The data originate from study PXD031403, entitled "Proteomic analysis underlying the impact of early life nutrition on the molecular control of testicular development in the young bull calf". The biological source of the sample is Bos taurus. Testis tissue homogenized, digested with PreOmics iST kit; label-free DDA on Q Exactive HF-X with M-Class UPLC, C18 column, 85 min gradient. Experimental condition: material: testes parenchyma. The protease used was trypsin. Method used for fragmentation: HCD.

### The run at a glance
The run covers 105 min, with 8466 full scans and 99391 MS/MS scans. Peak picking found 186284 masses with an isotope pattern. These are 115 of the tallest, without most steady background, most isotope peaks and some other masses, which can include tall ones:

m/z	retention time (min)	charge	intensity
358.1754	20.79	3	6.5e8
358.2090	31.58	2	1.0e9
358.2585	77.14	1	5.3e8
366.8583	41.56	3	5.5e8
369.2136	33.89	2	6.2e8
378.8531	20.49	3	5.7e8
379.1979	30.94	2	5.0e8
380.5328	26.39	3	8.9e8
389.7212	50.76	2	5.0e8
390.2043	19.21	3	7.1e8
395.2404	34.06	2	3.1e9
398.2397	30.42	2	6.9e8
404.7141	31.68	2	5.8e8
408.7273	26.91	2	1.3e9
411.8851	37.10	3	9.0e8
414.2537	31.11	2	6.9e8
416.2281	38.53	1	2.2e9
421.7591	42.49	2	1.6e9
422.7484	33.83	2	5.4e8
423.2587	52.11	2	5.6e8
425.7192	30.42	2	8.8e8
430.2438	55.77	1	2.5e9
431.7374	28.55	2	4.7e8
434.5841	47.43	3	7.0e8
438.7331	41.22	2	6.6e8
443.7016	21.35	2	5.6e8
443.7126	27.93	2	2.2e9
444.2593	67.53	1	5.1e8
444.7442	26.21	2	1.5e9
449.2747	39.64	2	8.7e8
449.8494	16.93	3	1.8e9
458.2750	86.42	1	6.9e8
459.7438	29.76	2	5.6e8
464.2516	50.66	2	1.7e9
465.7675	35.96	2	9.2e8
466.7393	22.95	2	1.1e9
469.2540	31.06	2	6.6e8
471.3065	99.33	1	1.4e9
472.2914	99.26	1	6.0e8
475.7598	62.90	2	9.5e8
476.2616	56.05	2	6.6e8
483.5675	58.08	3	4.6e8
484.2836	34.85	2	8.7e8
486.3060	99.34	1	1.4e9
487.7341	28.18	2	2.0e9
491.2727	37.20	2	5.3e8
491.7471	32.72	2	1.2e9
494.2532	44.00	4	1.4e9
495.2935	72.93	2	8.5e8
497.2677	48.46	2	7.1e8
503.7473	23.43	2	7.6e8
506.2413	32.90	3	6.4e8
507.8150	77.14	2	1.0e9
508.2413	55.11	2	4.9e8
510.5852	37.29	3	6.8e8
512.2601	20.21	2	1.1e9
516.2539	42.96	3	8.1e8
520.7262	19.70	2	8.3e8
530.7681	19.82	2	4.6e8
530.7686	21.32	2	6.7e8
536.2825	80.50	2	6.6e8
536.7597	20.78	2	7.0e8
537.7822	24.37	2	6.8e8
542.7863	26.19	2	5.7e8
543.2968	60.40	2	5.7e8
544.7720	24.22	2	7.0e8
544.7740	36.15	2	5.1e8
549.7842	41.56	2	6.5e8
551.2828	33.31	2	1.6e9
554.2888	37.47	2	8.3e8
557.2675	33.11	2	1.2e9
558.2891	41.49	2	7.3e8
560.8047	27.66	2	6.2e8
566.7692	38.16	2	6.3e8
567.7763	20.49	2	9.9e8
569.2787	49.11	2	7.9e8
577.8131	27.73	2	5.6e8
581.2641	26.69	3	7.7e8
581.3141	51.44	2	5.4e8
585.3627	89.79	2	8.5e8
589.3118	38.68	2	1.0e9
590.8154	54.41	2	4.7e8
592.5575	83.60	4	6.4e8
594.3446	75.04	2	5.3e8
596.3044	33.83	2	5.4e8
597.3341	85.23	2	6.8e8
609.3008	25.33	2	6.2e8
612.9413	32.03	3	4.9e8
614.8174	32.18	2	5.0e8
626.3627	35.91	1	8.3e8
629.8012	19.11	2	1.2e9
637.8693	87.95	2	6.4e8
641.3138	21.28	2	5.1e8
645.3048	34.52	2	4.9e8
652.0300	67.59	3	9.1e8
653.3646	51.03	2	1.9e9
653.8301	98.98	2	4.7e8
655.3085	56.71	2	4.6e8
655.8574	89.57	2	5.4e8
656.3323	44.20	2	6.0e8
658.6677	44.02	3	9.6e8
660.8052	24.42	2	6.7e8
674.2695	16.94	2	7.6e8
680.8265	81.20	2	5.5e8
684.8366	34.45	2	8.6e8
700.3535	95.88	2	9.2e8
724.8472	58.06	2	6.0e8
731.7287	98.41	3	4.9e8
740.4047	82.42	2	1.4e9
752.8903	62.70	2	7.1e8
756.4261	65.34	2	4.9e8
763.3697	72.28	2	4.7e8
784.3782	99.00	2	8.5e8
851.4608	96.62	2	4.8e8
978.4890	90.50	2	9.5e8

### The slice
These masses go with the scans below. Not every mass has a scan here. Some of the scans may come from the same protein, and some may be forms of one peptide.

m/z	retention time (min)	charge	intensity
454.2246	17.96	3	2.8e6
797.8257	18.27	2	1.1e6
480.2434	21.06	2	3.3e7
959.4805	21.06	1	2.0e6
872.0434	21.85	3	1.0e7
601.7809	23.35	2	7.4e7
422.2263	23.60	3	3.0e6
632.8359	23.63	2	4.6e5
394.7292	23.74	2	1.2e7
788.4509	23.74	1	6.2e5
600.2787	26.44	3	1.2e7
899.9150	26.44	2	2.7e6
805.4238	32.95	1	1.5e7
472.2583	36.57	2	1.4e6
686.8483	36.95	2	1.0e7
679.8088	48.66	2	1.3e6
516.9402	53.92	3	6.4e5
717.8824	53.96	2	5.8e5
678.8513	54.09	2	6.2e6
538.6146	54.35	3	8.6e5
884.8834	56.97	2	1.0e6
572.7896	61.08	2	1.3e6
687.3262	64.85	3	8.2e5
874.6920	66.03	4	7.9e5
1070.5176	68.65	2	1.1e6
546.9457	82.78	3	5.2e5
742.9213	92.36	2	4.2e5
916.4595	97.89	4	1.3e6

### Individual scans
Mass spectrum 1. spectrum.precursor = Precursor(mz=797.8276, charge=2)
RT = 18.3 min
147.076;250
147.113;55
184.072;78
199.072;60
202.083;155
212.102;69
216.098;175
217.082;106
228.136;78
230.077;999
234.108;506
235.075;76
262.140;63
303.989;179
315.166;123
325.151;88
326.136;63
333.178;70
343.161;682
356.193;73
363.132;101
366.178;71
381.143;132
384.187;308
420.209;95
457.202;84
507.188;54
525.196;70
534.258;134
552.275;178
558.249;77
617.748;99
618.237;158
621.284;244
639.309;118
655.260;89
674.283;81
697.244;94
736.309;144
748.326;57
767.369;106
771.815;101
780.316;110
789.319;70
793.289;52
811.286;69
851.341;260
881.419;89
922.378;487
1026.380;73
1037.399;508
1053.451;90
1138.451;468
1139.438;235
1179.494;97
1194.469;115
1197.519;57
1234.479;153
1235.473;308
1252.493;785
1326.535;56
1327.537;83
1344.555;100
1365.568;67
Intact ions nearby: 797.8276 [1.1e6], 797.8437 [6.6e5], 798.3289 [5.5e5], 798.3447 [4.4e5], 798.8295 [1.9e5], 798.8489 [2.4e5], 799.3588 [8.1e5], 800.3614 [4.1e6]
Assigned peaks:
| m/z | ion |
|---|---|
| 147.113 | y1 |
| 199.072 | int TD-H2O |
| 202.083 | a2 |
| 216.098 | int NT |
| 217.082 | int TD |
| 228.136 | int IN |
| 230.077 | b2 |
| 262.140 | y2 |
| 315.166 | a3 |
| 325.151 | b3-H2O |
| 326.136 | b3-NH3 |
| 333.178 | y3 |
| 343.161 | b3 |
| 420.209 | y4 |
| 457.202 | b4 |
| 534.258 | y5 |
| 558.249 | b5 |
| 617.748 | y12-H2O++ |
| 618.237 | y12-NH3++ |
| 621.284 | y6 |
| 655.260 | b6-H2O |
| 674.283 | y13-H2O++ |
| 736.309 | y7 |
| 789.319 | parent-NH3++ |
| 851.341 | y8 |
| 922.378 | y9 |
| 1037.399 | y10 |
| 1138.451 | y11 |
| 1234.479 | y12-H2O |
| 1235.473 | y12-NH3 |
| 1252.493 | y12 |
| 1365.568 | y13 |
Top hit: NDINTDADDSNSADK - secure
From: SR-related CTD associated factor 11 (SCAF11, F1N2H2)

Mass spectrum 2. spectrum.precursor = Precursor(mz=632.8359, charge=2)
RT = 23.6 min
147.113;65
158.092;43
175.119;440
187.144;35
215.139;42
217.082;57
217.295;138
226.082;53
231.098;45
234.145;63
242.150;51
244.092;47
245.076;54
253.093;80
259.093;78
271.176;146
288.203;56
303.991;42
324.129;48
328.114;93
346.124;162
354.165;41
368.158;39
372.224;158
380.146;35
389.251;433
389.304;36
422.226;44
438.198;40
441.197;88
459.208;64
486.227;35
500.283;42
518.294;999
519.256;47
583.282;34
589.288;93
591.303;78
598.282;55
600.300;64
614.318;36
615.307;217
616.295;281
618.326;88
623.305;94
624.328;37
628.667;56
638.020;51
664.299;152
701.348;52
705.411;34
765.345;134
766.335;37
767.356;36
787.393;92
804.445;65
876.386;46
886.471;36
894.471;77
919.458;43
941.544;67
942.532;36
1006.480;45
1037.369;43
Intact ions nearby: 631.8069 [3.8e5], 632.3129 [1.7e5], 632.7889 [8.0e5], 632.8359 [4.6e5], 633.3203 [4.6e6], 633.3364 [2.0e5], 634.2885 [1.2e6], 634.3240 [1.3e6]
Assigned peaks:
| m/z | ion |
|---|---|
| 147.113 | y1 |
| 253.093 | b2 |
| 324.129 | b3 |
| 422.226 | y4 |
| 624.328 | parent-NH3++ |
| 705.411 | y7 |
| 941.544 | y9 |
Top hit: DHAHVLAVSSTK - probable
From: 3-oxoacyl-[acyl-carrier-protein] synthase, mitochondrial (OXSM, Q0VCA7)

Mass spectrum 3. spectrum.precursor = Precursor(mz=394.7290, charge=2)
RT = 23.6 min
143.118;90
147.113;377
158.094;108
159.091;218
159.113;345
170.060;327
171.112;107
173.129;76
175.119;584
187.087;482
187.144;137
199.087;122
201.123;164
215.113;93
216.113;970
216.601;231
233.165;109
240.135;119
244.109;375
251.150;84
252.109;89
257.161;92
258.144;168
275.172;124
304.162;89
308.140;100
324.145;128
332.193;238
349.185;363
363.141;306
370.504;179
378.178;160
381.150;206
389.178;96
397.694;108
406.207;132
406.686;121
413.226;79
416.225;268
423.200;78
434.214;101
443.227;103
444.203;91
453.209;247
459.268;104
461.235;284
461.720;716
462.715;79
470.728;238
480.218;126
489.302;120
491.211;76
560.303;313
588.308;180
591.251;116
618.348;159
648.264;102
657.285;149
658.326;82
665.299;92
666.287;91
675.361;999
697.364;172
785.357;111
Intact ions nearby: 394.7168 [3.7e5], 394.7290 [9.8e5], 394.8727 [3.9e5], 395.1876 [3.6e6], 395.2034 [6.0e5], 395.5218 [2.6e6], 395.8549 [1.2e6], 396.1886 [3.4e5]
Assigned peaks:
| m/z | ion |
|---|---|
| 143.118 | a2 |
| 147.113 | y1 |
| 171.112 | b2 |
| 257.161 | y2-H2O |
| 258.144 | y2-NH3 |
| 275.172 | y2 |
| 489.302 | y4 |
| 618.348 | y5 |
| 675.361 | y6 |
Top hit: LGETLQK - secure
From: protein-ribulosamine 3-kinase (FN3KRP, Q0P592)
Apparently also in the isolation window: GWENHVEGQK (3+, m/z 395.19): b2 244.109, y3 332.193, y4 461.235, y5 560.303, y6 697.364

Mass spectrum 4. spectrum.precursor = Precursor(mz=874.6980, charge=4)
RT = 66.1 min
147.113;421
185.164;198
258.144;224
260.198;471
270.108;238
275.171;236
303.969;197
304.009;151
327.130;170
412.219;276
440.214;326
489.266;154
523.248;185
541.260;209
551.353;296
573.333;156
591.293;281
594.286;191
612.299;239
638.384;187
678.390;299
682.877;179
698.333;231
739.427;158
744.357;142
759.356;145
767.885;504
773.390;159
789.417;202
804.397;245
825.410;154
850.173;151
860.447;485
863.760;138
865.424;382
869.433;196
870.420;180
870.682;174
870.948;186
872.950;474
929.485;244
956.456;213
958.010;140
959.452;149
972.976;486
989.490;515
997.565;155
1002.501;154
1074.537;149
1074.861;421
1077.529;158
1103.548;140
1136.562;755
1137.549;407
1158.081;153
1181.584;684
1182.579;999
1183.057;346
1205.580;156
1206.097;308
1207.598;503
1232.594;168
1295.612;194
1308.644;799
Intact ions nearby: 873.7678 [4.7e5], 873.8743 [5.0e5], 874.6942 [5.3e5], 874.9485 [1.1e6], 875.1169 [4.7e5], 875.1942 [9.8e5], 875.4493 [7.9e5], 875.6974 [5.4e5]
Assigned peaks:
| m/z | ion |
|---|---|
| 147.113 | y1 |
| 258.144 | y2-NH3 |
| 275.171 | y2 |
| 412.219 | y7-NH3++ |
| 489.266 | y4 |
| 591.293 | y10++ |
| 759.356 | b16-NH3++ |
| 767.885 | b16++ |
| 870.420 | parent-NH3++++ |
| 872.950 | b18++ |
| 929.485 | b19++ |
| 958.010 | b20++ |
| 972.976 | y18-NH3++ |
| 1074.537 | b32+++ |
| 1158.081 | b24++ |
| 1181.584 | y10 |
| 1182.579 | y10 13C |
| 1295.612 | y11 |
Top hit: VPAQEGQDASGARPAVPLLGSQANPEDTHLVDQK - probable
From: Cyclin-dependent kinase inhibitor 1B (CDKN1B, A6QLS3)
Apparently also in the isolation window: GPDGLTAFEATDNQAIK (2+, m/z 874.43): y2 260.198, b3 270.108, b4 327.130, b5 440.214, b6 541.260, y5 573.333, b7 612.299, y8 860.447, b10 959.452, y9 989.490, y10 1136.562, y11 1207.598, y12 1308.644

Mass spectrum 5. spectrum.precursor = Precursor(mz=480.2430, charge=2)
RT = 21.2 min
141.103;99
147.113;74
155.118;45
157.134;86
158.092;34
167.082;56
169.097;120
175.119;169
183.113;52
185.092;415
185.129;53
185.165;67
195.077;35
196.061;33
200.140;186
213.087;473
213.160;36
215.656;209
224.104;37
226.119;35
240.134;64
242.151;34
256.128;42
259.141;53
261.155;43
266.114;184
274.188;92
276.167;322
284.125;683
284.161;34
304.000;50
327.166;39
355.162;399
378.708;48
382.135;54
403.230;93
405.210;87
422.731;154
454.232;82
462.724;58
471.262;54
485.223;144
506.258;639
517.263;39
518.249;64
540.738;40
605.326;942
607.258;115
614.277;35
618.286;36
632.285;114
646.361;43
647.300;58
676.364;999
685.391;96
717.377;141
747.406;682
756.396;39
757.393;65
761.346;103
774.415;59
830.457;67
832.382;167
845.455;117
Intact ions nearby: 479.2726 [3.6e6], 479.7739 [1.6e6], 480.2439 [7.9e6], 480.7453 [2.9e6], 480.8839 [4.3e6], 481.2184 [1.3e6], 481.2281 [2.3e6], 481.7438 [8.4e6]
Assigned peaks:
| m/z | ion |
|---|---|
| 141.103 | int PA-CO |
| 158.092 | y1-NH3 |
| 169.097 | int PA |
| 175.119 | y1 |
| 185.092 | a2 |
| 195.077 | b2-H2O |
| 213.087 | b2 |
| 240.134 | int PAA |
| 242.151 | int AAV |
| 256.128 | a3 |
| 259.141 | y2-NH3 |
| 266.114 | b3-H2O |
| 276.167 | y2 |
| 284.125 | b3 |
| 327.166 | a4 |
| 355.162 | b4 |
| 405.210 | y3 |
| 422.731 | y8++ |
| 454.232 | b5 |
| 506.258 | y4 |
| 605.326 | y5 |
| 676.364 | y6 |
| 747.406 | y7 |
Top hit: DPAAVTETR - secure
From: Histocompatibility minor 13 (HM13, A0AAA9RYE6)
Apparently also in the isolation window: NIDEHANEDVER (3+, m/z 480.88): y3 403.230, y5 647.300, y6 761.346, y7 832.382

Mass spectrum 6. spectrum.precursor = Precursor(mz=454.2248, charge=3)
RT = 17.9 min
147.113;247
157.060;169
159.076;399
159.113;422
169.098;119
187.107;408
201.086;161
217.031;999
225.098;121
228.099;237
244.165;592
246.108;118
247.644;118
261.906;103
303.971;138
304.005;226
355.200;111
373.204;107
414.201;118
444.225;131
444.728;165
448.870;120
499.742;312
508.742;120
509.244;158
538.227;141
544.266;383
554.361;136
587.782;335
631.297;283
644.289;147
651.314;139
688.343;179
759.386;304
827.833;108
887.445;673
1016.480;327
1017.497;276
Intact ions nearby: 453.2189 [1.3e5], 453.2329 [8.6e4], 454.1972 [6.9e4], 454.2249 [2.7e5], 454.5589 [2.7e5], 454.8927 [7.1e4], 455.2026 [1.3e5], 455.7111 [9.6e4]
Assigned peaks:
| m/z | ion |
|---|---|
| 147.113 | y1 |
| 159.076 | int SA |
| 159.113 | a2 |
| 169.098 | b2-H2O |
| 187.107 | b2 |
| 201.086 | int AE |
| 228.099 | int SSA-H2O |
| 244.165 | y2 |
| 246.108 | int SSA |
| 355.200 | y3-H2O |
| 373.204 | y3 |
| 444.225 | y8++ |
| 499.742 | y9-H2O++ |
| 508.742 | y9++ |
| 544.266 | y10++ |
| 587.782 | y11++ |
| 631.297 | y12++ |
| 688.343 | y5 |
| 759.386 | y6 |
| 887.445 | y8 |
| 1016.480 | y9 |
Top hit: VSSAEGAAK(+58.01)EEPK - favoured
From: Non-histone chromosomal protein HMG-14 (HMGN1, P02316), if the peptide is right

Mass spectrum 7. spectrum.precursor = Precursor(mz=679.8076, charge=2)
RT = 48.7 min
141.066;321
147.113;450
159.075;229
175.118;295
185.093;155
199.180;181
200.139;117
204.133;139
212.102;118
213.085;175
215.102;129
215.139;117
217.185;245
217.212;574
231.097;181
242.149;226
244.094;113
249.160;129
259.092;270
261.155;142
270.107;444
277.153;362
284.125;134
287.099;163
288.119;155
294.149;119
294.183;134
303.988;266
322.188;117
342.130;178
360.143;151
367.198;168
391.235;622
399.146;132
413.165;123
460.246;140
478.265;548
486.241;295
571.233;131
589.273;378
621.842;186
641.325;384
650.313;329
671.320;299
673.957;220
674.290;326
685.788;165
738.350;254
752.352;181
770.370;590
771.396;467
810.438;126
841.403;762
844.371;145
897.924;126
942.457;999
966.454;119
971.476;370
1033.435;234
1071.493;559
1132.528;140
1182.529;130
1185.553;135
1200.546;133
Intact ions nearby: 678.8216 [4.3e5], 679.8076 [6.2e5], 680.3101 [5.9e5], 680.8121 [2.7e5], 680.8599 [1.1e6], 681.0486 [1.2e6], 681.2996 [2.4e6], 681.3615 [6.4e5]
Assigned peaks:
| m/z | ion |
|---|---|
| 141.066 | b2-H2O |
| 147.113 | y1 |
| 159.075 | b2 |
| 185.093 | int SP |
| 213.085 | int TE-H2O |
| 231.097 | int TE |
| 259.092 | int EE |
| 270.107 | b3-H2O |
| 277.153 | y2-NH3 |
| 288.119 | b3 |
| 294.183 | y2 |
| 391.235 | y3 |
| 399.146 | b4-H2O |
| 478.265 | y4 |
| 571.233 | b6-H2O |
| 641.325 | y5 |
| 752.352 | y6-H2O |
| 770.370 | y6 |
| 841.403 | y7 |
| 942.457 | y8 |
| 1071.493 | y9 |
| 1182.529 | y10-H2O |
| 1200.546 | y10 |
Top hit: GTEETAEYSPFK - secure
From: Androgen receptor (AR, A0A3Q1M5F4)

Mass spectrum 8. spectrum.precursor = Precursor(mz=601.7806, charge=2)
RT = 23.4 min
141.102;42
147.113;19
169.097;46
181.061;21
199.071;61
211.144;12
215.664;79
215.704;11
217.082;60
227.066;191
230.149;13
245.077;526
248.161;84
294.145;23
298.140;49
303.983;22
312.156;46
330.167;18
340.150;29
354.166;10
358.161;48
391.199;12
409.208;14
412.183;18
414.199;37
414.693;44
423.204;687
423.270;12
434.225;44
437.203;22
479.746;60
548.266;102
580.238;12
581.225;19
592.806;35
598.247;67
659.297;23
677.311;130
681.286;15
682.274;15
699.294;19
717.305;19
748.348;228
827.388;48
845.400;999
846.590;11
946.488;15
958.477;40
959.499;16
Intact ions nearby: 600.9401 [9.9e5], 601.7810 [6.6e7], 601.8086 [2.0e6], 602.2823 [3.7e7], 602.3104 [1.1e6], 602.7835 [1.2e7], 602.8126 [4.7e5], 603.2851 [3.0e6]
Assigned peaks:
| m/z | ion |
|---|---|
| 141.102 | int PA-CO |
| 147.113 | y1 |
| 169.097 | int PA |
| 211.144 | int LP |
| 217.082 | a2 |
| 227.066 | b2-H2O |
| 230.149 | y2-H2O |
| 245.077 | b2 |
| 248.161 | y2 |
| 298.140 | int PAE |
| 330.167 | a3 |
| 340.150 | b3-H2O |
| 358.161 | b3 |
| 412.183 | int PAEN |
| 414.199 | y8-H2O++ |
| 414.693 | y8-NH3++ |
| 423.204 | y8++ |
| 434.225 | y4 |
| 437.203 | b4-H2O |
| 479.746 | y9++ |
| 548.266 | y5 |
| 598.247 | int PAENGE |
| 659.297 | y6-H2O |
| 677.311 | y6 |
| 748.348 | y7 |
| 827.388 | y8-H2O |
| 845.400 | y8 |
| 958.477 | y9 |
Top hit: EDLPAENGETK - secure
From: Non-histone chromosomal protein HMG-14 (HMGN1, P02316)

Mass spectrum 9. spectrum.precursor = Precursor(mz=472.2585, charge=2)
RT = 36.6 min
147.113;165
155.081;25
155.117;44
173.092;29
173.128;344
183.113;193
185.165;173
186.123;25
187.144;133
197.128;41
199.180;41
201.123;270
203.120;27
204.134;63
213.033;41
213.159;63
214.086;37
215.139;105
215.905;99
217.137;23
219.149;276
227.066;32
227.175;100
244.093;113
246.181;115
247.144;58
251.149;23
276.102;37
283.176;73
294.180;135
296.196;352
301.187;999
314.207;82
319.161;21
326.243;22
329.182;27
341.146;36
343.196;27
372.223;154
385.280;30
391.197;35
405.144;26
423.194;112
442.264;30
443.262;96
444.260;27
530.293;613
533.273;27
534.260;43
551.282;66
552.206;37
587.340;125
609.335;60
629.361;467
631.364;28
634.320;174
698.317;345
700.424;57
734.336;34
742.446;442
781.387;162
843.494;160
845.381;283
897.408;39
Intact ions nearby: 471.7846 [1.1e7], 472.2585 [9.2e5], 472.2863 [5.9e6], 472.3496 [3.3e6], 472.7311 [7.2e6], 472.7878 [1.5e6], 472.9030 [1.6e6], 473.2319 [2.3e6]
Assigned peaks:
| m/z | ion |
|---|---|
| 147.113 | y1 |
| 227.066 | b2-NH3 |
| 244.093 | b2 |
| 329.182 | a3 |
| 587.340 | y5 |
| 700.424 | y6 |
Top hit: DQLPETIK - probable
From: tRNA methyltransferase 10 homolog C (TRMT10C, Q2KI45)
Apparently also in the isolation window: VTLVSAAPGK (2+, m/z 471.78): b2 201.123, y2 204.134, y3 301.187, b3 314.207, y4 372.223, y5 443.262, y6 530.293, y7 629.361, y8 742.446, y9 843.494

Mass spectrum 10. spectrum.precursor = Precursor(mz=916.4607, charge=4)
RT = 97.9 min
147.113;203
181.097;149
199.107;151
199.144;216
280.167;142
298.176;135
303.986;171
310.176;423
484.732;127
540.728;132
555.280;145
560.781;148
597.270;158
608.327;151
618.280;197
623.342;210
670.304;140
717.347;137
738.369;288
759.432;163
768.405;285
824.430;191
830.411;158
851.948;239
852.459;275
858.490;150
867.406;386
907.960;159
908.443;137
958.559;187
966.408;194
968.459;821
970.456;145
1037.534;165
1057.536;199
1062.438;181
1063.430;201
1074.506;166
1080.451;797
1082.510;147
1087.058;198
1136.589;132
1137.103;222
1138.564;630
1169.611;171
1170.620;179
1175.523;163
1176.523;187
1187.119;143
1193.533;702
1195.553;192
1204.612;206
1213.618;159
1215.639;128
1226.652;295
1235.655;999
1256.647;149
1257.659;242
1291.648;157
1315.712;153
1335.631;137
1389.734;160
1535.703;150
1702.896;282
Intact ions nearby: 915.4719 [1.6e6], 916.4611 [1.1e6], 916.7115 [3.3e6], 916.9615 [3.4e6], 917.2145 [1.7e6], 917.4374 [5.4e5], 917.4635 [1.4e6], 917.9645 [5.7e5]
Assigned peaks:
| m/z | ion |
|---|---|
| 147.113 | y1 |
| 181.097 | int PT-H2O |
| 199.107 | int PT |
| 199.144 | int VV |
| 280.167 | int PTV-H2O |
| 298.176 | int PTV |
| 310.176 | y2 |
| 484.732 | y8++ |
| 540.728 | b9++ |
| 555.280 | b5-H2O |
| 560.781 | y10-H2O++ |
| 597.270 | b10++ |
| 623.342 | y5 |
| 670.304 | b6-H2O |
| 738.369 | y6 |
| 851.948 | y16++ |
| 867.406 | y7 |
| 966.408 | b8 |
| 968.459 | y8 |
| 1037.534 | y19++ |
| 1062.438 | b9-H2O |
| 1063.430 | b9-NH3 |
| 1080.451 | b9 |
| 1087.058 | y20++ |
| 1136.589 | y21++ |
| 1138.564 | y10 |
| 1175.523 | b10-H2O |
| 1176.523 | b10-NH3 |
| 1187.119 | y22++ |
| 1193.533 | b10 |
| 1226.652 | y23-H2O++ |
| 1235.655 | y23++ |
| 1291.648 | b24++ |
| 1702.896 | y16 |
Top hit: EDSKLDYDNIPTVVFSHPPIGTVGLTEDEAIYK - secure
From: Glutathione reductase (GSR, E1BKZ1)

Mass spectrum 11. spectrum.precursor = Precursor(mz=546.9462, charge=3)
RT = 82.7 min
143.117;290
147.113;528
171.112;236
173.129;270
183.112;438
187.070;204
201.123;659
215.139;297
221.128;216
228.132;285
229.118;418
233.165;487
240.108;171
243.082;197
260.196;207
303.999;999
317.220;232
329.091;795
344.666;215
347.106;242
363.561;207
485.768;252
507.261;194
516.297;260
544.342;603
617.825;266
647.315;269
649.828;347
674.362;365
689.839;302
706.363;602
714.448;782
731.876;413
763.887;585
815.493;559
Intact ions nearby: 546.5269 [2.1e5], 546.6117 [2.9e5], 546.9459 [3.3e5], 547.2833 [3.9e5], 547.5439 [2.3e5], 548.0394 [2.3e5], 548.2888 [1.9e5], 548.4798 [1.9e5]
Assigned peaks:
| m/z | ion |
|---|---|
| 147.113 | y1 |
| 187.070 | b2 |
| 260.196 | y2 |
| 317.220 | y3 |
| 329.091 | b3-H2O |
| 347.106 | b3 |
| 516.297 | y10-H2O++ |
| 544.342 | y5 |
| 714.448 | y7 |
| 815.493 | y8 |
Top hit: EGC(+57.02)LEAYTGIVQGLK picked at isotope +1 - secure
From: Importin subunit beta-1 (KPNB1, E1BFV0)

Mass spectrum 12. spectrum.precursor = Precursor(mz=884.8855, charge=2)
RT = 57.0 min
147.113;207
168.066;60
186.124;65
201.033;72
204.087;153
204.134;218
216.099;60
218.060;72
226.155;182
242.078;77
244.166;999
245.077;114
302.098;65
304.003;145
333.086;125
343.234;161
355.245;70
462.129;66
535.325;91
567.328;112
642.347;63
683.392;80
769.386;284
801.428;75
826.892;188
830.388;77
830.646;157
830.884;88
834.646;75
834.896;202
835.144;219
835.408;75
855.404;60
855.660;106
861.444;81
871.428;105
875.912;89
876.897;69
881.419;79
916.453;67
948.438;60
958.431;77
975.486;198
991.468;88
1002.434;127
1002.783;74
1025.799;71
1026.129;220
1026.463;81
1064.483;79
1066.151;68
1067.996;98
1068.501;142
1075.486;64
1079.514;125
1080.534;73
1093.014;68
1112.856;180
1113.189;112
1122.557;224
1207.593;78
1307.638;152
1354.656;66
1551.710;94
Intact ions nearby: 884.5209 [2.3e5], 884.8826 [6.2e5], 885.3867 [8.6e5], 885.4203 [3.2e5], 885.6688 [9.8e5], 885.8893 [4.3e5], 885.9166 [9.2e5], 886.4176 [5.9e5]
Assigned peaks:
| m/z | ion |
|---|---|
| 147.113 | y1 |
| 218.060 | b2 |
| 226.155 | y2-H2O |
| 244.166 | y2 |
| 302.098 | int DEG |
| 333.086 | b3 |
| 343.234 | y3 |
| 462.129 | b4 |
| 861.444 | y7 |
| 975.486 | y8 |
| 1122.557 | y9 |
| 1307.638 | y11 |
| 1551.710 | y13 |
Top hit: GC(+57.02)DEGQFNEQNFVPK - secure
From: 3-oxoacyl-[acyl-carrier-protein] synthase, mitochondrial (OXSM, Q0VCA7)

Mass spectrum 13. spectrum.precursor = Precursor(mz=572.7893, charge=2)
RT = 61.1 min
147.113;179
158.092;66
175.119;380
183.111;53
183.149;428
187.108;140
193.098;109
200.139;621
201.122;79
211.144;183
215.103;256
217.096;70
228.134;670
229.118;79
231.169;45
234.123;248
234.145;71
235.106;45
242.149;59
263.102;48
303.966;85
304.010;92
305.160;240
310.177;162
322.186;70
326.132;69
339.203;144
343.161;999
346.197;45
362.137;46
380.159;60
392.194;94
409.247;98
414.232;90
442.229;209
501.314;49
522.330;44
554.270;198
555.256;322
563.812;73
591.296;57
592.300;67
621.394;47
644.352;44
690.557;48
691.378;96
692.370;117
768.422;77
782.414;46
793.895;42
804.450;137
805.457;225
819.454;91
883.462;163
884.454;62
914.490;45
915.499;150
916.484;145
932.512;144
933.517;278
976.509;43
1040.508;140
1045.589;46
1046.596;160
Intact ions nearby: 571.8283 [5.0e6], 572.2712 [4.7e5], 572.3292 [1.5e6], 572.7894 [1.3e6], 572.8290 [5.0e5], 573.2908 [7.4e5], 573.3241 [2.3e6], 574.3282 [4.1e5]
Assigned peaks:
| m/z | ion |
|---|---|
| 147.113 | y1 |
| 234.123 | a2 |
| 310.177 | y2 |
| 409.247 | y3 |
| 442.229 | y7++ |
| 522.330 | y4 |
| 621.394 | y5 |
| 768.422 | y6 |
| 883.462 | y7 |
Top hit: NFDM(+15.99)VIVYK - probable
From: FACT complex subunit (SUPT16H, A0AAA9T403)

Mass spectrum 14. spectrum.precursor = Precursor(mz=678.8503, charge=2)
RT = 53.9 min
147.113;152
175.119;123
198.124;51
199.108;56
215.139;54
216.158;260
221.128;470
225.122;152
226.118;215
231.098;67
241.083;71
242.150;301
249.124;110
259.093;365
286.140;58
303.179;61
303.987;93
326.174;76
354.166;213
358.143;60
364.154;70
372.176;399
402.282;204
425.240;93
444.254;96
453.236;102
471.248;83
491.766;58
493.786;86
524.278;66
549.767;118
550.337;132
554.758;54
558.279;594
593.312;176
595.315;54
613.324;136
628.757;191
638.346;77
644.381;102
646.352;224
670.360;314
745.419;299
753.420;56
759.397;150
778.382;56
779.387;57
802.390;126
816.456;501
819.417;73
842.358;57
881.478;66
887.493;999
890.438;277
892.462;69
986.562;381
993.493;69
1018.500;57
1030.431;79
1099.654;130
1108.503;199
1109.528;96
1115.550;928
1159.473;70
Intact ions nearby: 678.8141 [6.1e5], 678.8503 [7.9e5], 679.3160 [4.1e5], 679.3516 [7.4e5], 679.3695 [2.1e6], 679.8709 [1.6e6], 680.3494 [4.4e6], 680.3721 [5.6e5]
Assigned peaks:
| m/z | ion |
|---|---|
| 175.119 | y1 |
| 225.122 | b2-NH3 |
| 242.150 | b2 |
| 303.179 | y2 |
| 549.767 | y9-NH3++ |
| 558.279 | y9++ |
| 644.381 | y5 |
| 759.397 | y6 |
| 890.438 | y7 |
| 1018.500 | y8 |
| 1115.550 | y9 |
Top hit: IQPQMDLVEQR - secure
From: protein-ribulosamine 3-kinase (FN3KRP, Q0P592)

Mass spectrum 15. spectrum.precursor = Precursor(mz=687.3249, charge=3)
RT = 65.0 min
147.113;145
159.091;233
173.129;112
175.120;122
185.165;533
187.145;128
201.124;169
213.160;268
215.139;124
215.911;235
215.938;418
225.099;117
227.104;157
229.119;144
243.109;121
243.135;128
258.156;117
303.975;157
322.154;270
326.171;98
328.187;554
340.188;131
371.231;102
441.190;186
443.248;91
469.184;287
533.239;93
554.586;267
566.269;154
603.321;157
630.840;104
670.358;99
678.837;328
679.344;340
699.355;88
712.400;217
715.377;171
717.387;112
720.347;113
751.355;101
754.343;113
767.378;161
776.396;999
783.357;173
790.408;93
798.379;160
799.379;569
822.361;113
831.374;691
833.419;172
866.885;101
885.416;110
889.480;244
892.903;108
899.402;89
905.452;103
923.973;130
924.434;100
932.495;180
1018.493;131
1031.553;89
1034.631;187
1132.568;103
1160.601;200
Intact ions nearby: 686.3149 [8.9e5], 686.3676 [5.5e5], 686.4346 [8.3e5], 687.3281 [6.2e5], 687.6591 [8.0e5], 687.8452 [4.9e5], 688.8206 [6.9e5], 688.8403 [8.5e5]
Assigned peaks:
| m/z | ion |
|---|---|
| 175.120 | y1 |
| 185.165 | a2 |
| 213.160 | b2 |
| 258.156 | y2-CH4SO |
| 322.154 | y2 |
| 328.187 | b3 |
| 533.239 | y4-NH3 |
| 754.343 | y13++ |
| 799.379 | y15-CH4SO++ |
| 822.361 | y15-H2O++ |
| 831.374 | y15++ |
| 866.885 | y16++ |
| 885.416 | b10 |
| 899.402 | y7-CH4SO |
Top hit: VLDAPGGGSMLVM(+15.99)EHLDM(+15.99)R - favoured; VLDAPGGGSM(+15.99)LVMEHLDM(+15.99)R - outside chance
These differ only in where the modification sits.
From: protein-ribulosamine 3-kinase (FN3KRP, Q0P592)

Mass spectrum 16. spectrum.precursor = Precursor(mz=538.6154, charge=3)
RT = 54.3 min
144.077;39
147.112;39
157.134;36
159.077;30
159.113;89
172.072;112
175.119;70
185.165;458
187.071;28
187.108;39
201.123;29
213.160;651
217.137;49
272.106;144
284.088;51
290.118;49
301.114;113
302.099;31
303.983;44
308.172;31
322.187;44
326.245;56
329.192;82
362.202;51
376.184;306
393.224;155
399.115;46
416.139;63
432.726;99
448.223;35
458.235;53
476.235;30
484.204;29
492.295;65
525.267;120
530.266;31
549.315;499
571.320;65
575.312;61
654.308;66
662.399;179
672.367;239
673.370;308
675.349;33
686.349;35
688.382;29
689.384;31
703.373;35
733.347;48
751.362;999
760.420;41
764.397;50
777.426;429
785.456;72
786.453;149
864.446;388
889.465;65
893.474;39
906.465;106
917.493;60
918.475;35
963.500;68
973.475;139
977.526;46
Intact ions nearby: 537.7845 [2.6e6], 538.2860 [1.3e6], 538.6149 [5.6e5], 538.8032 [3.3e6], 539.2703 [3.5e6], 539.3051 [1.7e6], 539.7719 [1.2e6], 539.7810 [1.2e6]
Assigned peaks:
| m/z | ion |
|---|---|
| 147.112 | y1 |
| 308.172 | b3 |
| 575.312 | y5 |
| 686.349 | y6-NH3 |
| 703.373 | y6 |
| 764.397 | b7 |
Top hit: GHIIVDEFQNTNVK - probable
From: Glutathione reductase (GSR, E1BKZ1)
Apparently also in the isolation window: GTMITIEGPR (2+, m/z 537.78): b2 159.077, y1 175.119, b3 290.118, y3 329.192, y4 458.235, y5 571.320, y6 672.367, y7 785.456

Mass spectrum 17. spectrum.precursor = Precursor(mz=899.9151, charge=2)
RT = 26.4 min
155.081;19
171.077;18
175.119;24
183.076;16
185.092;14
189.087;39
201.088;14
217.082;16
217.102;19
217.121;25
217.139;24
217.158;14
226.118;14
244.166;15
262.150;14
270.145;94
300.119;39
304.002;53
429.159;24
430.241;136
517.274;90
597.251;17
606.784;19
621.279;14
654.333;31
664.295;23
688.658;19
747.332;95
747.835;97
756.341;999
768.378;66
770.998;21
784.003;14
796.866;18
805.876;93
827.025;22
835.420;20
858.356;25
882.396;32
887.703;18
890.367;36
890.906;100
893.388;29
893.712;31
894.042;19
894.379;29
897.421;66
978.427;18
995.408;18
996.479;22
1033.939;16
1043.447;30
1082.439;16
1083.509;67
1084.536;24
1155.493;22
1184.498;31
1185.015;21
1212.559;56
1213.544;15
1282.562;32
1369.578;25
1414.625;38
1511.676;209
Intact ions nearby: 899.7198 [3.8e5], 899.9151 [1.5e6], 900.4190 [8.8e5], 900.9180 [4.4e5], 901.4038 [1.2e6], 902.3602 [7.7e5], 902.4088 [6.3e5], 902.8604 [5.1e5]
Assigned peaks:
| m/z | ion |
|---|---|
| 171.077 | b2-H2O |
| 175.119 | y1 |
| 185.092 | int PS |
| 189.087 | b2 |
| 217.082 | int ES |
| 262.150 | y2 |
| 270.145 | b3-H2O |
| 300.119 | int PSD |
| 429.159 | int PSDE |
| 430.241 | y4 |
| 517.274 | y5 |
| 606.784 | y11++ |
| 654.333 | y6 |
| 664.295 | y12++ |
| 747.332 | y14-H2O++ |
| 747.835 | y14-NH3++ |
| 756.341 | y14++ |
| 768.378 | y7 |
| 796.866 | y15-H2O++ |
| 805.876 | y15++ |
| 890.906 | parent-H2O++ |
| 897.421 | y8 |
| 996.479 | y9 |
| 1083.509 | y10 |
| 1212.559 | y11 |
| 1282.562 | b12 |
| 1369.578 | b13 |
| 1414.625 | y13 |
| 1511.676 | y14 |
Top hit: TSVPSDESVENHSPASR - secure
From: Protein sel-1 homolog 1 (SEL1L, F1MGJ5)

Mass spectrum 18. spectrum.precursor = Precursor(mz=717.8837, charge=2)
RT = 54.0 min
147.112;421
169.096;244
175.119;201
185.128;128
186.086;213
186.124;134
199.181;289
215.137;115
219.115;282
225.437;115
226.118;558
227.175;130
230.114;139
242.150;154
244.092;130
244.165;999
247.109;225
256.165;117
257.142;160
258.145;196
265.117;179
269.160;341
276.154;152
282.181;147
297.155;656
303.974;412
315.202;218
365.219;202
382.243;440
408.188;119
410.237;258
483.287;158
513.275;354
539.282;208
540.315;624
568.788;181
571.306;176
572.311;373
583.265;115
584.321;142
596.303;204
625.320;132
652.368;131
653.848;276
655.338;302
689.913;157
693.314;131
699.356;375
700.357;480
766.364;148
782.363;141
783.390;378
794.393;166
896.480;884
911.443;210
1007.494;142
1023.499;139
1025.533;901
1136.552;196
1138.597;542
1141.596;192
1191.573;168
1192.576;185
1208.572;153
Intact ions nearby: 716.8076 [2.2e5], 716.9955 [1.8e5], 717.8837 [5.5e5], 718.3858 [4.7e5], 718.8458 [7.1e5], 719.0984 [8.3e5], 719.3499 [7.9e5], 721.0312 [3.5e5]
Assigned peaks:
| m/z | ion |
|---|---|
| 147.112 | y1 |
| 169.096 | int PA |
| 185.128 | int AL |
| 226.118 | b3 |
| 242.150 | int LQ |
| 244.092 | int QD |
| 244.165 | y2 |
| 269.160 | a4 |
| 282.181 | int PAL |
| 297.155 | b4 |
| 315.202 | y3 |
| 382.243 | a5 |
| 410.237 | b5 |
| 483.287 | y5 |
| 513.275 | y10++ |
| 539.282 | b6 |
| 540.315 | y6 |
| 652.368 | b7 |
| 653.848 | y13++ |
| 655.338 | y7 |
| 766.364 | y8-NH3 |
| 783.390 | y8 |
| 896.480 | y9 |
| 1025.533 | y10 |
| 1138.597 | y11 |
Top hit: AGPALELQDGPAAPK - secure
From: Ubiquitin carboxyl-terminal hydrolase (USP30, A0AAA9TV40)

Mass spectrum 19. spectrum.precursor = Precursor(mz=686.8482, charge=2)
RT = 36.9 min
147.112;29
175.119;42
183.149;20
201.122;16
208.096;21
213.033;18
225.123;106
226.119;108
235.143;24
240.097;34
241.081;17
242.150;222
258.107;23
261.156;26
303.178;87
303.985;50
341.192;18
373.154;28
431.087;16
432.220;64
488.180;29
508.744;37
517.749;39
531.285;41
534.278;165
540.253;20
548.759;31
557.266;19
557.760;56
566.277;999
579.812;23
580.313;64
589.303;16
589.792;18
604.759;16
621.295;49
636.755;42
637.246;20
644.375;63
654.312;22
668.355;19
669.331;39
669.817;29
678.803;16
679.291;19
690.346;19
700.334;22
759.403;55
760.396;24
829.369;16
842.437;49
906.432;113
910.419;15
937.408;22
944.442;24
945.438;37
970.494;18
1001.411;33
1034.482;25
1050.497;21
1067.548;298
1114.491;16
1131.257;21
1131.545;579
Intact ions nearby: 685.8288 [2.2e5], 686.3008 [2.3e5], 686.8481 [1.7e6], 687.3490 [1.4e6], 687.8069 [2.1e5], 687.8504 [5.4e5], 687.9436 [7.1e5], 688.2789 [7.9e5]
Against scan 14, this peptide measures about 16.00 Da heavier. Shared peaks include that scan's b2, y1, y2, y5 and y6. Moved by the same mass, divided by the ion's charge: scan 14's y7 to 906.432, y9 to 1131.545, y9++ to 566.277.
Assigned peaks:
| m/z | ion |
|---|---|
| 175.119 | y1 |
| 225.123 | b2-NH3 |
| 226.119 | int QP |
| 240.097 | int EQ-H2O |
| 242.150 | b2 |
| 258.107 | int EQ |
| 303.178 | y2 |
| 373.154 | int PQM(+15.99) |
| 432.220 | y3 |
| 488.180 | int PQM(+15.99)D |
| 508.744 | y8-H2O++ |
| 517.749 | y8++ |
| 531.285 | y4 |
| 534.278 | y9-CH4SO++ |
| 557.266 | y9-H2O++ |
| 557.760 | y9-NH3++ |
| 566.277 | y9++ |
| 621.295 | y10-H2O++ |
| 644.375 | y5 |
| 700.334 | int PQM(+15.99)DLV |
| 759.403 | y6 |
| 842.437 | y7-CH4SO |
| 906.432 | y7 |
| 970.494 | y8-CH4SO |
| 1067.548 | y9-CH4SO |
| 1131.545 | y9 |
Top hit: IQPQM(+15.99)DLVEQR - secure
From: protein-ribulosamine 3-kinase (FN3KRP, Q0P592)

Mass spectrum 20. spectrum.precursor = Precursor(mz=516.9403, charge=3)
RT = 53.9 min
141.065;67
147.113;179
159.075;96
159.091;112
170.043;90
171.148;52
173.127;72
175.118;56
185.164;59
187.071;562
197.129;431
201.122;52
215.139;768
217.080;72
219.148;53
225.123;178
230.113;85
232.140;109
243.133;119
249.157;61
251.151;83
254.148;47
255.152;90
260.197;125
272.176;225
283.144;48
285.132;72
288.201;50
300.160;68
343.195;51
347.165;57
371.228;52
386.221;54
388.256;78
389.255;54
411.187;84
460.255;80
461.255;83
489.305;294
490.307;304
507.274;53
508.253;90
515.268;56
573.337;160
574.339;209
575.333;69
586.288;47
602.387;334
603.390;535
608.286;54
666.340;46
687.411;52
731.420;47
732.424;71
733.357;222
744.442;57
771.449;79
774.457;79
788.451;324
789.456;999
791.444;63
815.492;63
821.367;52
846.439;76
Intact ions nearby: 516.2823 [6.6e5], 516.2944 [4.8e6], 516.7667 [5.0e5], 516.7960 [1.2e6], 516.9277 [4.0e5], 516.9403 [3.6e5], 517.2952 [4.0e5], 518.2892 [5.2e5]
Assigned peaks:
| m/z | ion |
|---|---|
| 147.113 | y1 |
| 251.151 | b2 |
| 666.340 | y5 |
Top hit: LHISPAYTEVQYK - uncertain
From: TBC1 domain family member 8B (TBC1D8B, F1MSJ6), if the peptide is right

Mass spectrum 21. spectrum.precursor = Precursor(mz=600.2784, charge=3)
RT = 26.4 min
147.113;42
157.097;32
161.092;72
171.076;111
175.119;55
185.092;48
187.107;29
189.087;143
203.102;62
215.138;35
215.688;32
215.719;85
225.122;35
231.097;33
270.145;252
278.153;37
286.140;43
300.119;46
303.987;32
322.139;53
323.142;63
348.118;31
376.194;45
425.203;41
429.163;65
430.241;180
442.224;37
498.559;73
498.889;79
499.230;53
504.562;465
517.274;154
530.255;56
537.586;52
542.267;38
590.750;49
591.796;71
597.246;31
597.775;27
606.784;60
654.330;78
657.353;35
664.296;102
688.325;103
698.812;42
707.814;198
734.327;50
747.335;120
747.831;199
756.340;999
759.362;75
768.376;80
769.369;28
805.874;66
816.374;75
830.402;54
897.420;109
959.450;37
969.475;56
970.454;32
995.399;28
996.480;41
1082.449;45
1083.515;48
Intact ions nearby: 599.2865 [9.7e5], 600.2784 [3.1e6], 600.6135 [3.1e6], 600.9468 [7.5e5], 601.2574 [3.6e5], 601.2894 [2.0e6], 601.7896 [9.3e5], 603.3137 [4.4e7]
Same neutral mass as scan 17, at another charge and at about the same time. Recurring here: that scan's y7, y8, y9, y10, y11++, y12++, y14++ and y15++.
Assigned peaks:
| m/z | ion |
|---|---|
| 157.097 | int PS-CO |
| 161.092 | a2 |
| 171.076 | b2-H2O |
| 175.119 | y1 |
| 185.092 | int PS |
| 187.107 | int SV |
| 189.087 | b2 |
| 270.145 | b3-H2O |
| 300.119 | int PSD |
| 429.163 | int PSDE |
| 430.241 | y4 |
| 504.562 | y14+++ |
| 517.274 | y5 |
| 537.586 | y15+++ |
| 542.267 | y10++ |
| 597.775 | y11-H2O++ |
| 606.784 | y11++ |
| 654.330 | y6 |
| 664.296 | y12++ |
| 698.812 | y13-H2O++ |
| 707.814 | y13++ |
| 747.335 | y14-H2O++ |
| 747.831 | y14-NH3++ |
| 756.340 | y14++ |
| 768.376 | y7 |
| 805.874 | y15++ |
| 897.420 | y8 |
| 996.480 | y9 |
| 1083.515 | y10 |
Top hit: TSVPSDESVENHSPASR - secure
From: Protein sel-1 homolog 1 (SEL1L, F1MGJ5)

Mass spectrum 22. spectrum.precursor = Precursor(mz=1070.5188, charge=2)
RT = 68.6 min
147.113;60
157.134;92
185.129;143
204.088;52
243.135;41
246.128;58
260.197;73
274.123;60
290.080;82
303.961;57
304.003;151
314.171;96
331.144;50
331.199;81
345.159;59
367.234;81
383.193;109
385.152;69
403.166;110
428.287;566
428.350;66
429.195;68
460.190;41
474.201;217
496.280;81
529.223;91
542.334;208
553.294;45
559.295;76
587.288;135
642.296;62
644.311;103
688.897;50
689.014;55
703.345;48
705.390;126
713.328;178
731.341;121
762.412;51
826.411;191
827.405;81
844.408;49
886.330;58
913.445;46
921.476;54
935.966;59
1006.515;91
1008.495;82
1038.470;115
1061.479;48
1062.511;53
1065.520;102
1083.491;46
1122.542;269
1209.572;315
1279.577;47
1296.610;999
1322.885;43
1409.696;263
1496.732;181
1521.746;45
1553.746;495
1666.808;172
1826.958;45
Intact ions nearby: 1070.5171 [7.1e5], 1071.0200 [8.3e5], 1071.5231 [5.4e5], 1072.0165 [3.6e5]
Assigned peaks: none made
Top hit: unidentified

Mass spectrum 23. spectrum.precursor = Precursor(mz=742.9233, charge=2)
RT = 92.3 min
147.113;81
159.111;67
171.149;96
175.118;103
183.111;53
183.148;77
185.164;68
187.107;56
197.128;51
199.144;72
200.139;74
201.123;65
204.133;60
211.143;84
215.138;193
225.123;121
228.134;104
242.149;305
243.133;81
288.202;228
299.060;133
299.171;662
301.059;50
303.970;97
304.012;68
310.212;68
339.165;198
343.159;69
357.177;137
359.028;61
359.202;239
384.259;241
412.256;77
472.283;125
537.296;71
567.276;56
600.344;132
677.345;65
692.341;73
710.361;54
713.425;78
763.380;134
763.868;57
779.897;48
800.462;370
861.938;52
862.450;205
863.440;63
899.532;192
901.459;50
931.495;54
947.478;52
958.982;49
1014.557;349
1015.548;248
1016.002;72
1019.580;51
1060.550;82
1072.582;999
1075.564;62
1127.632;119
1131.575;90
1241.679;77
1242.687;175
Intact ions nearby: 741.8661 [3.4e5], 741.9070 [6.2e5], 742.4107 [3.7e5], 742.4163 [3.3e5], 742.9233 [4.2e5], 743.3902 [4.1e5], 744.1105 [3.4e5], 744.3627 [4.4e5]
Assigned peaks: none made
Top hit: none found

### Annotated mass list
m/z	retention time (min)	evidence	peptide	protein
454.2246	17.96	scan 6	VSSAEGAAK(+58.01)EEPK (uncertain)	HMGN1, if the peptide is right
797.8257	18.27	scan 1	NDINTDADDSNSADK	SCAF11
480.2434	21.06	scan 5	DPAAVTETR	HM13
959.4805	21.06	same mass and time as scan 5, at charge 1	DPAAVTETR	HM13
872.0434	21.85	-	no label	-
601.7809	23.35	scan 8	EDLPAENGETK	HMGN1
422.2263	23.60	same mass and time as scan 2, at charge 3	DHAHVLAVSSTK	OXSM
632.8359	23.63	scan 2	DHAHVLAVSSTK	OXSM
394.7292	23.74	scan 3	LGETLQK	FN3KRP
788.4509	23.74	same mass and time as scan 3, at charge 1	LGETLQK	FN3KRP
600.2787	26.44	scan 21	TSVPSDESVENHSPASR	SEL1L
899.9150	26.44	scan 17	TSVPSDESVENHSPASR	SEL1L
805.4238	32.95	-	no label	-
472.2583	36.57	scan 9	DQLPETIK	TRMT10C
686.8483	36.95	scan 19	IQPQM(+15.99)DLVEQR	FN3KRP
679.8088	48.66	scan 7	GTEETAEYSPFK	Androgen receptor (A0A3Q1M5F4)
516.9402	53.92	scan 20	LHISPAYTEVQYK (uncertain)	TBC1D8B, if the peptide is right
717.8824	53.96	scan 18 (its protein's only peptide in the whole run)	AGPALELQDGPAAPK	USP30 (rests on one peptide)
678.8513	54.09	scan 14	IQPQMDLVEQR	FN3KRP
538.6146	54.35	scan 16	GHIIVDEFQNTNVK	GSR
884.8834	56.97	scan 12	GC(+57.02)DEGQFNEQNFVPK	OXSM
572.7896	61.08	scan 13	NFDM(+15.99)VIVYK	SUPT16H
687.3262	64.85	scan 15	VLDAPGGGSMLVM(+15.99)EHLDM(+15.99)R (site uncertain)	FN3KRP
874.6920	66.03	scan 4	VPAQEGQDASGARPAVPLLGSQANPEDTHLVDQK	CDKN1B
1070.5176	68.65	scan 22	no label	-
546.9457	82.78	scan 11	EGC(+57.02)LEAYTGIVQGLK picked at isotope +1	KPNB1
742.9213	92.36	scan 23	no label	-
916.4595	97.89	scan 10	EDSKLDYDNIPTVVFSHPPIGTVGLTEDEAIYK	GSR

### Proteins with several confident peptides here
- Scans 2 and 12: 2 peptides of 3-oxoacyl-[acyl-carrier-protein] synthase, mitochondrial (OXSM, Q0VCA7). These scans cover residues 96-110 and 370-381 of its 460 residues.
- Scans 3, 14, 15 and 19: 3 peptides of protein-ribulosamine 3-kinase (FN3KRP, Q0P592). These scans cover residues 76-94, 117-123 and 173-183 of its 309 residues.
- Scans 10 and 16: 2 peptides of Glutathione reductase (GSR, E1BKZ1). These scans cover residues 352-365 and 399-431 of its 519 residues.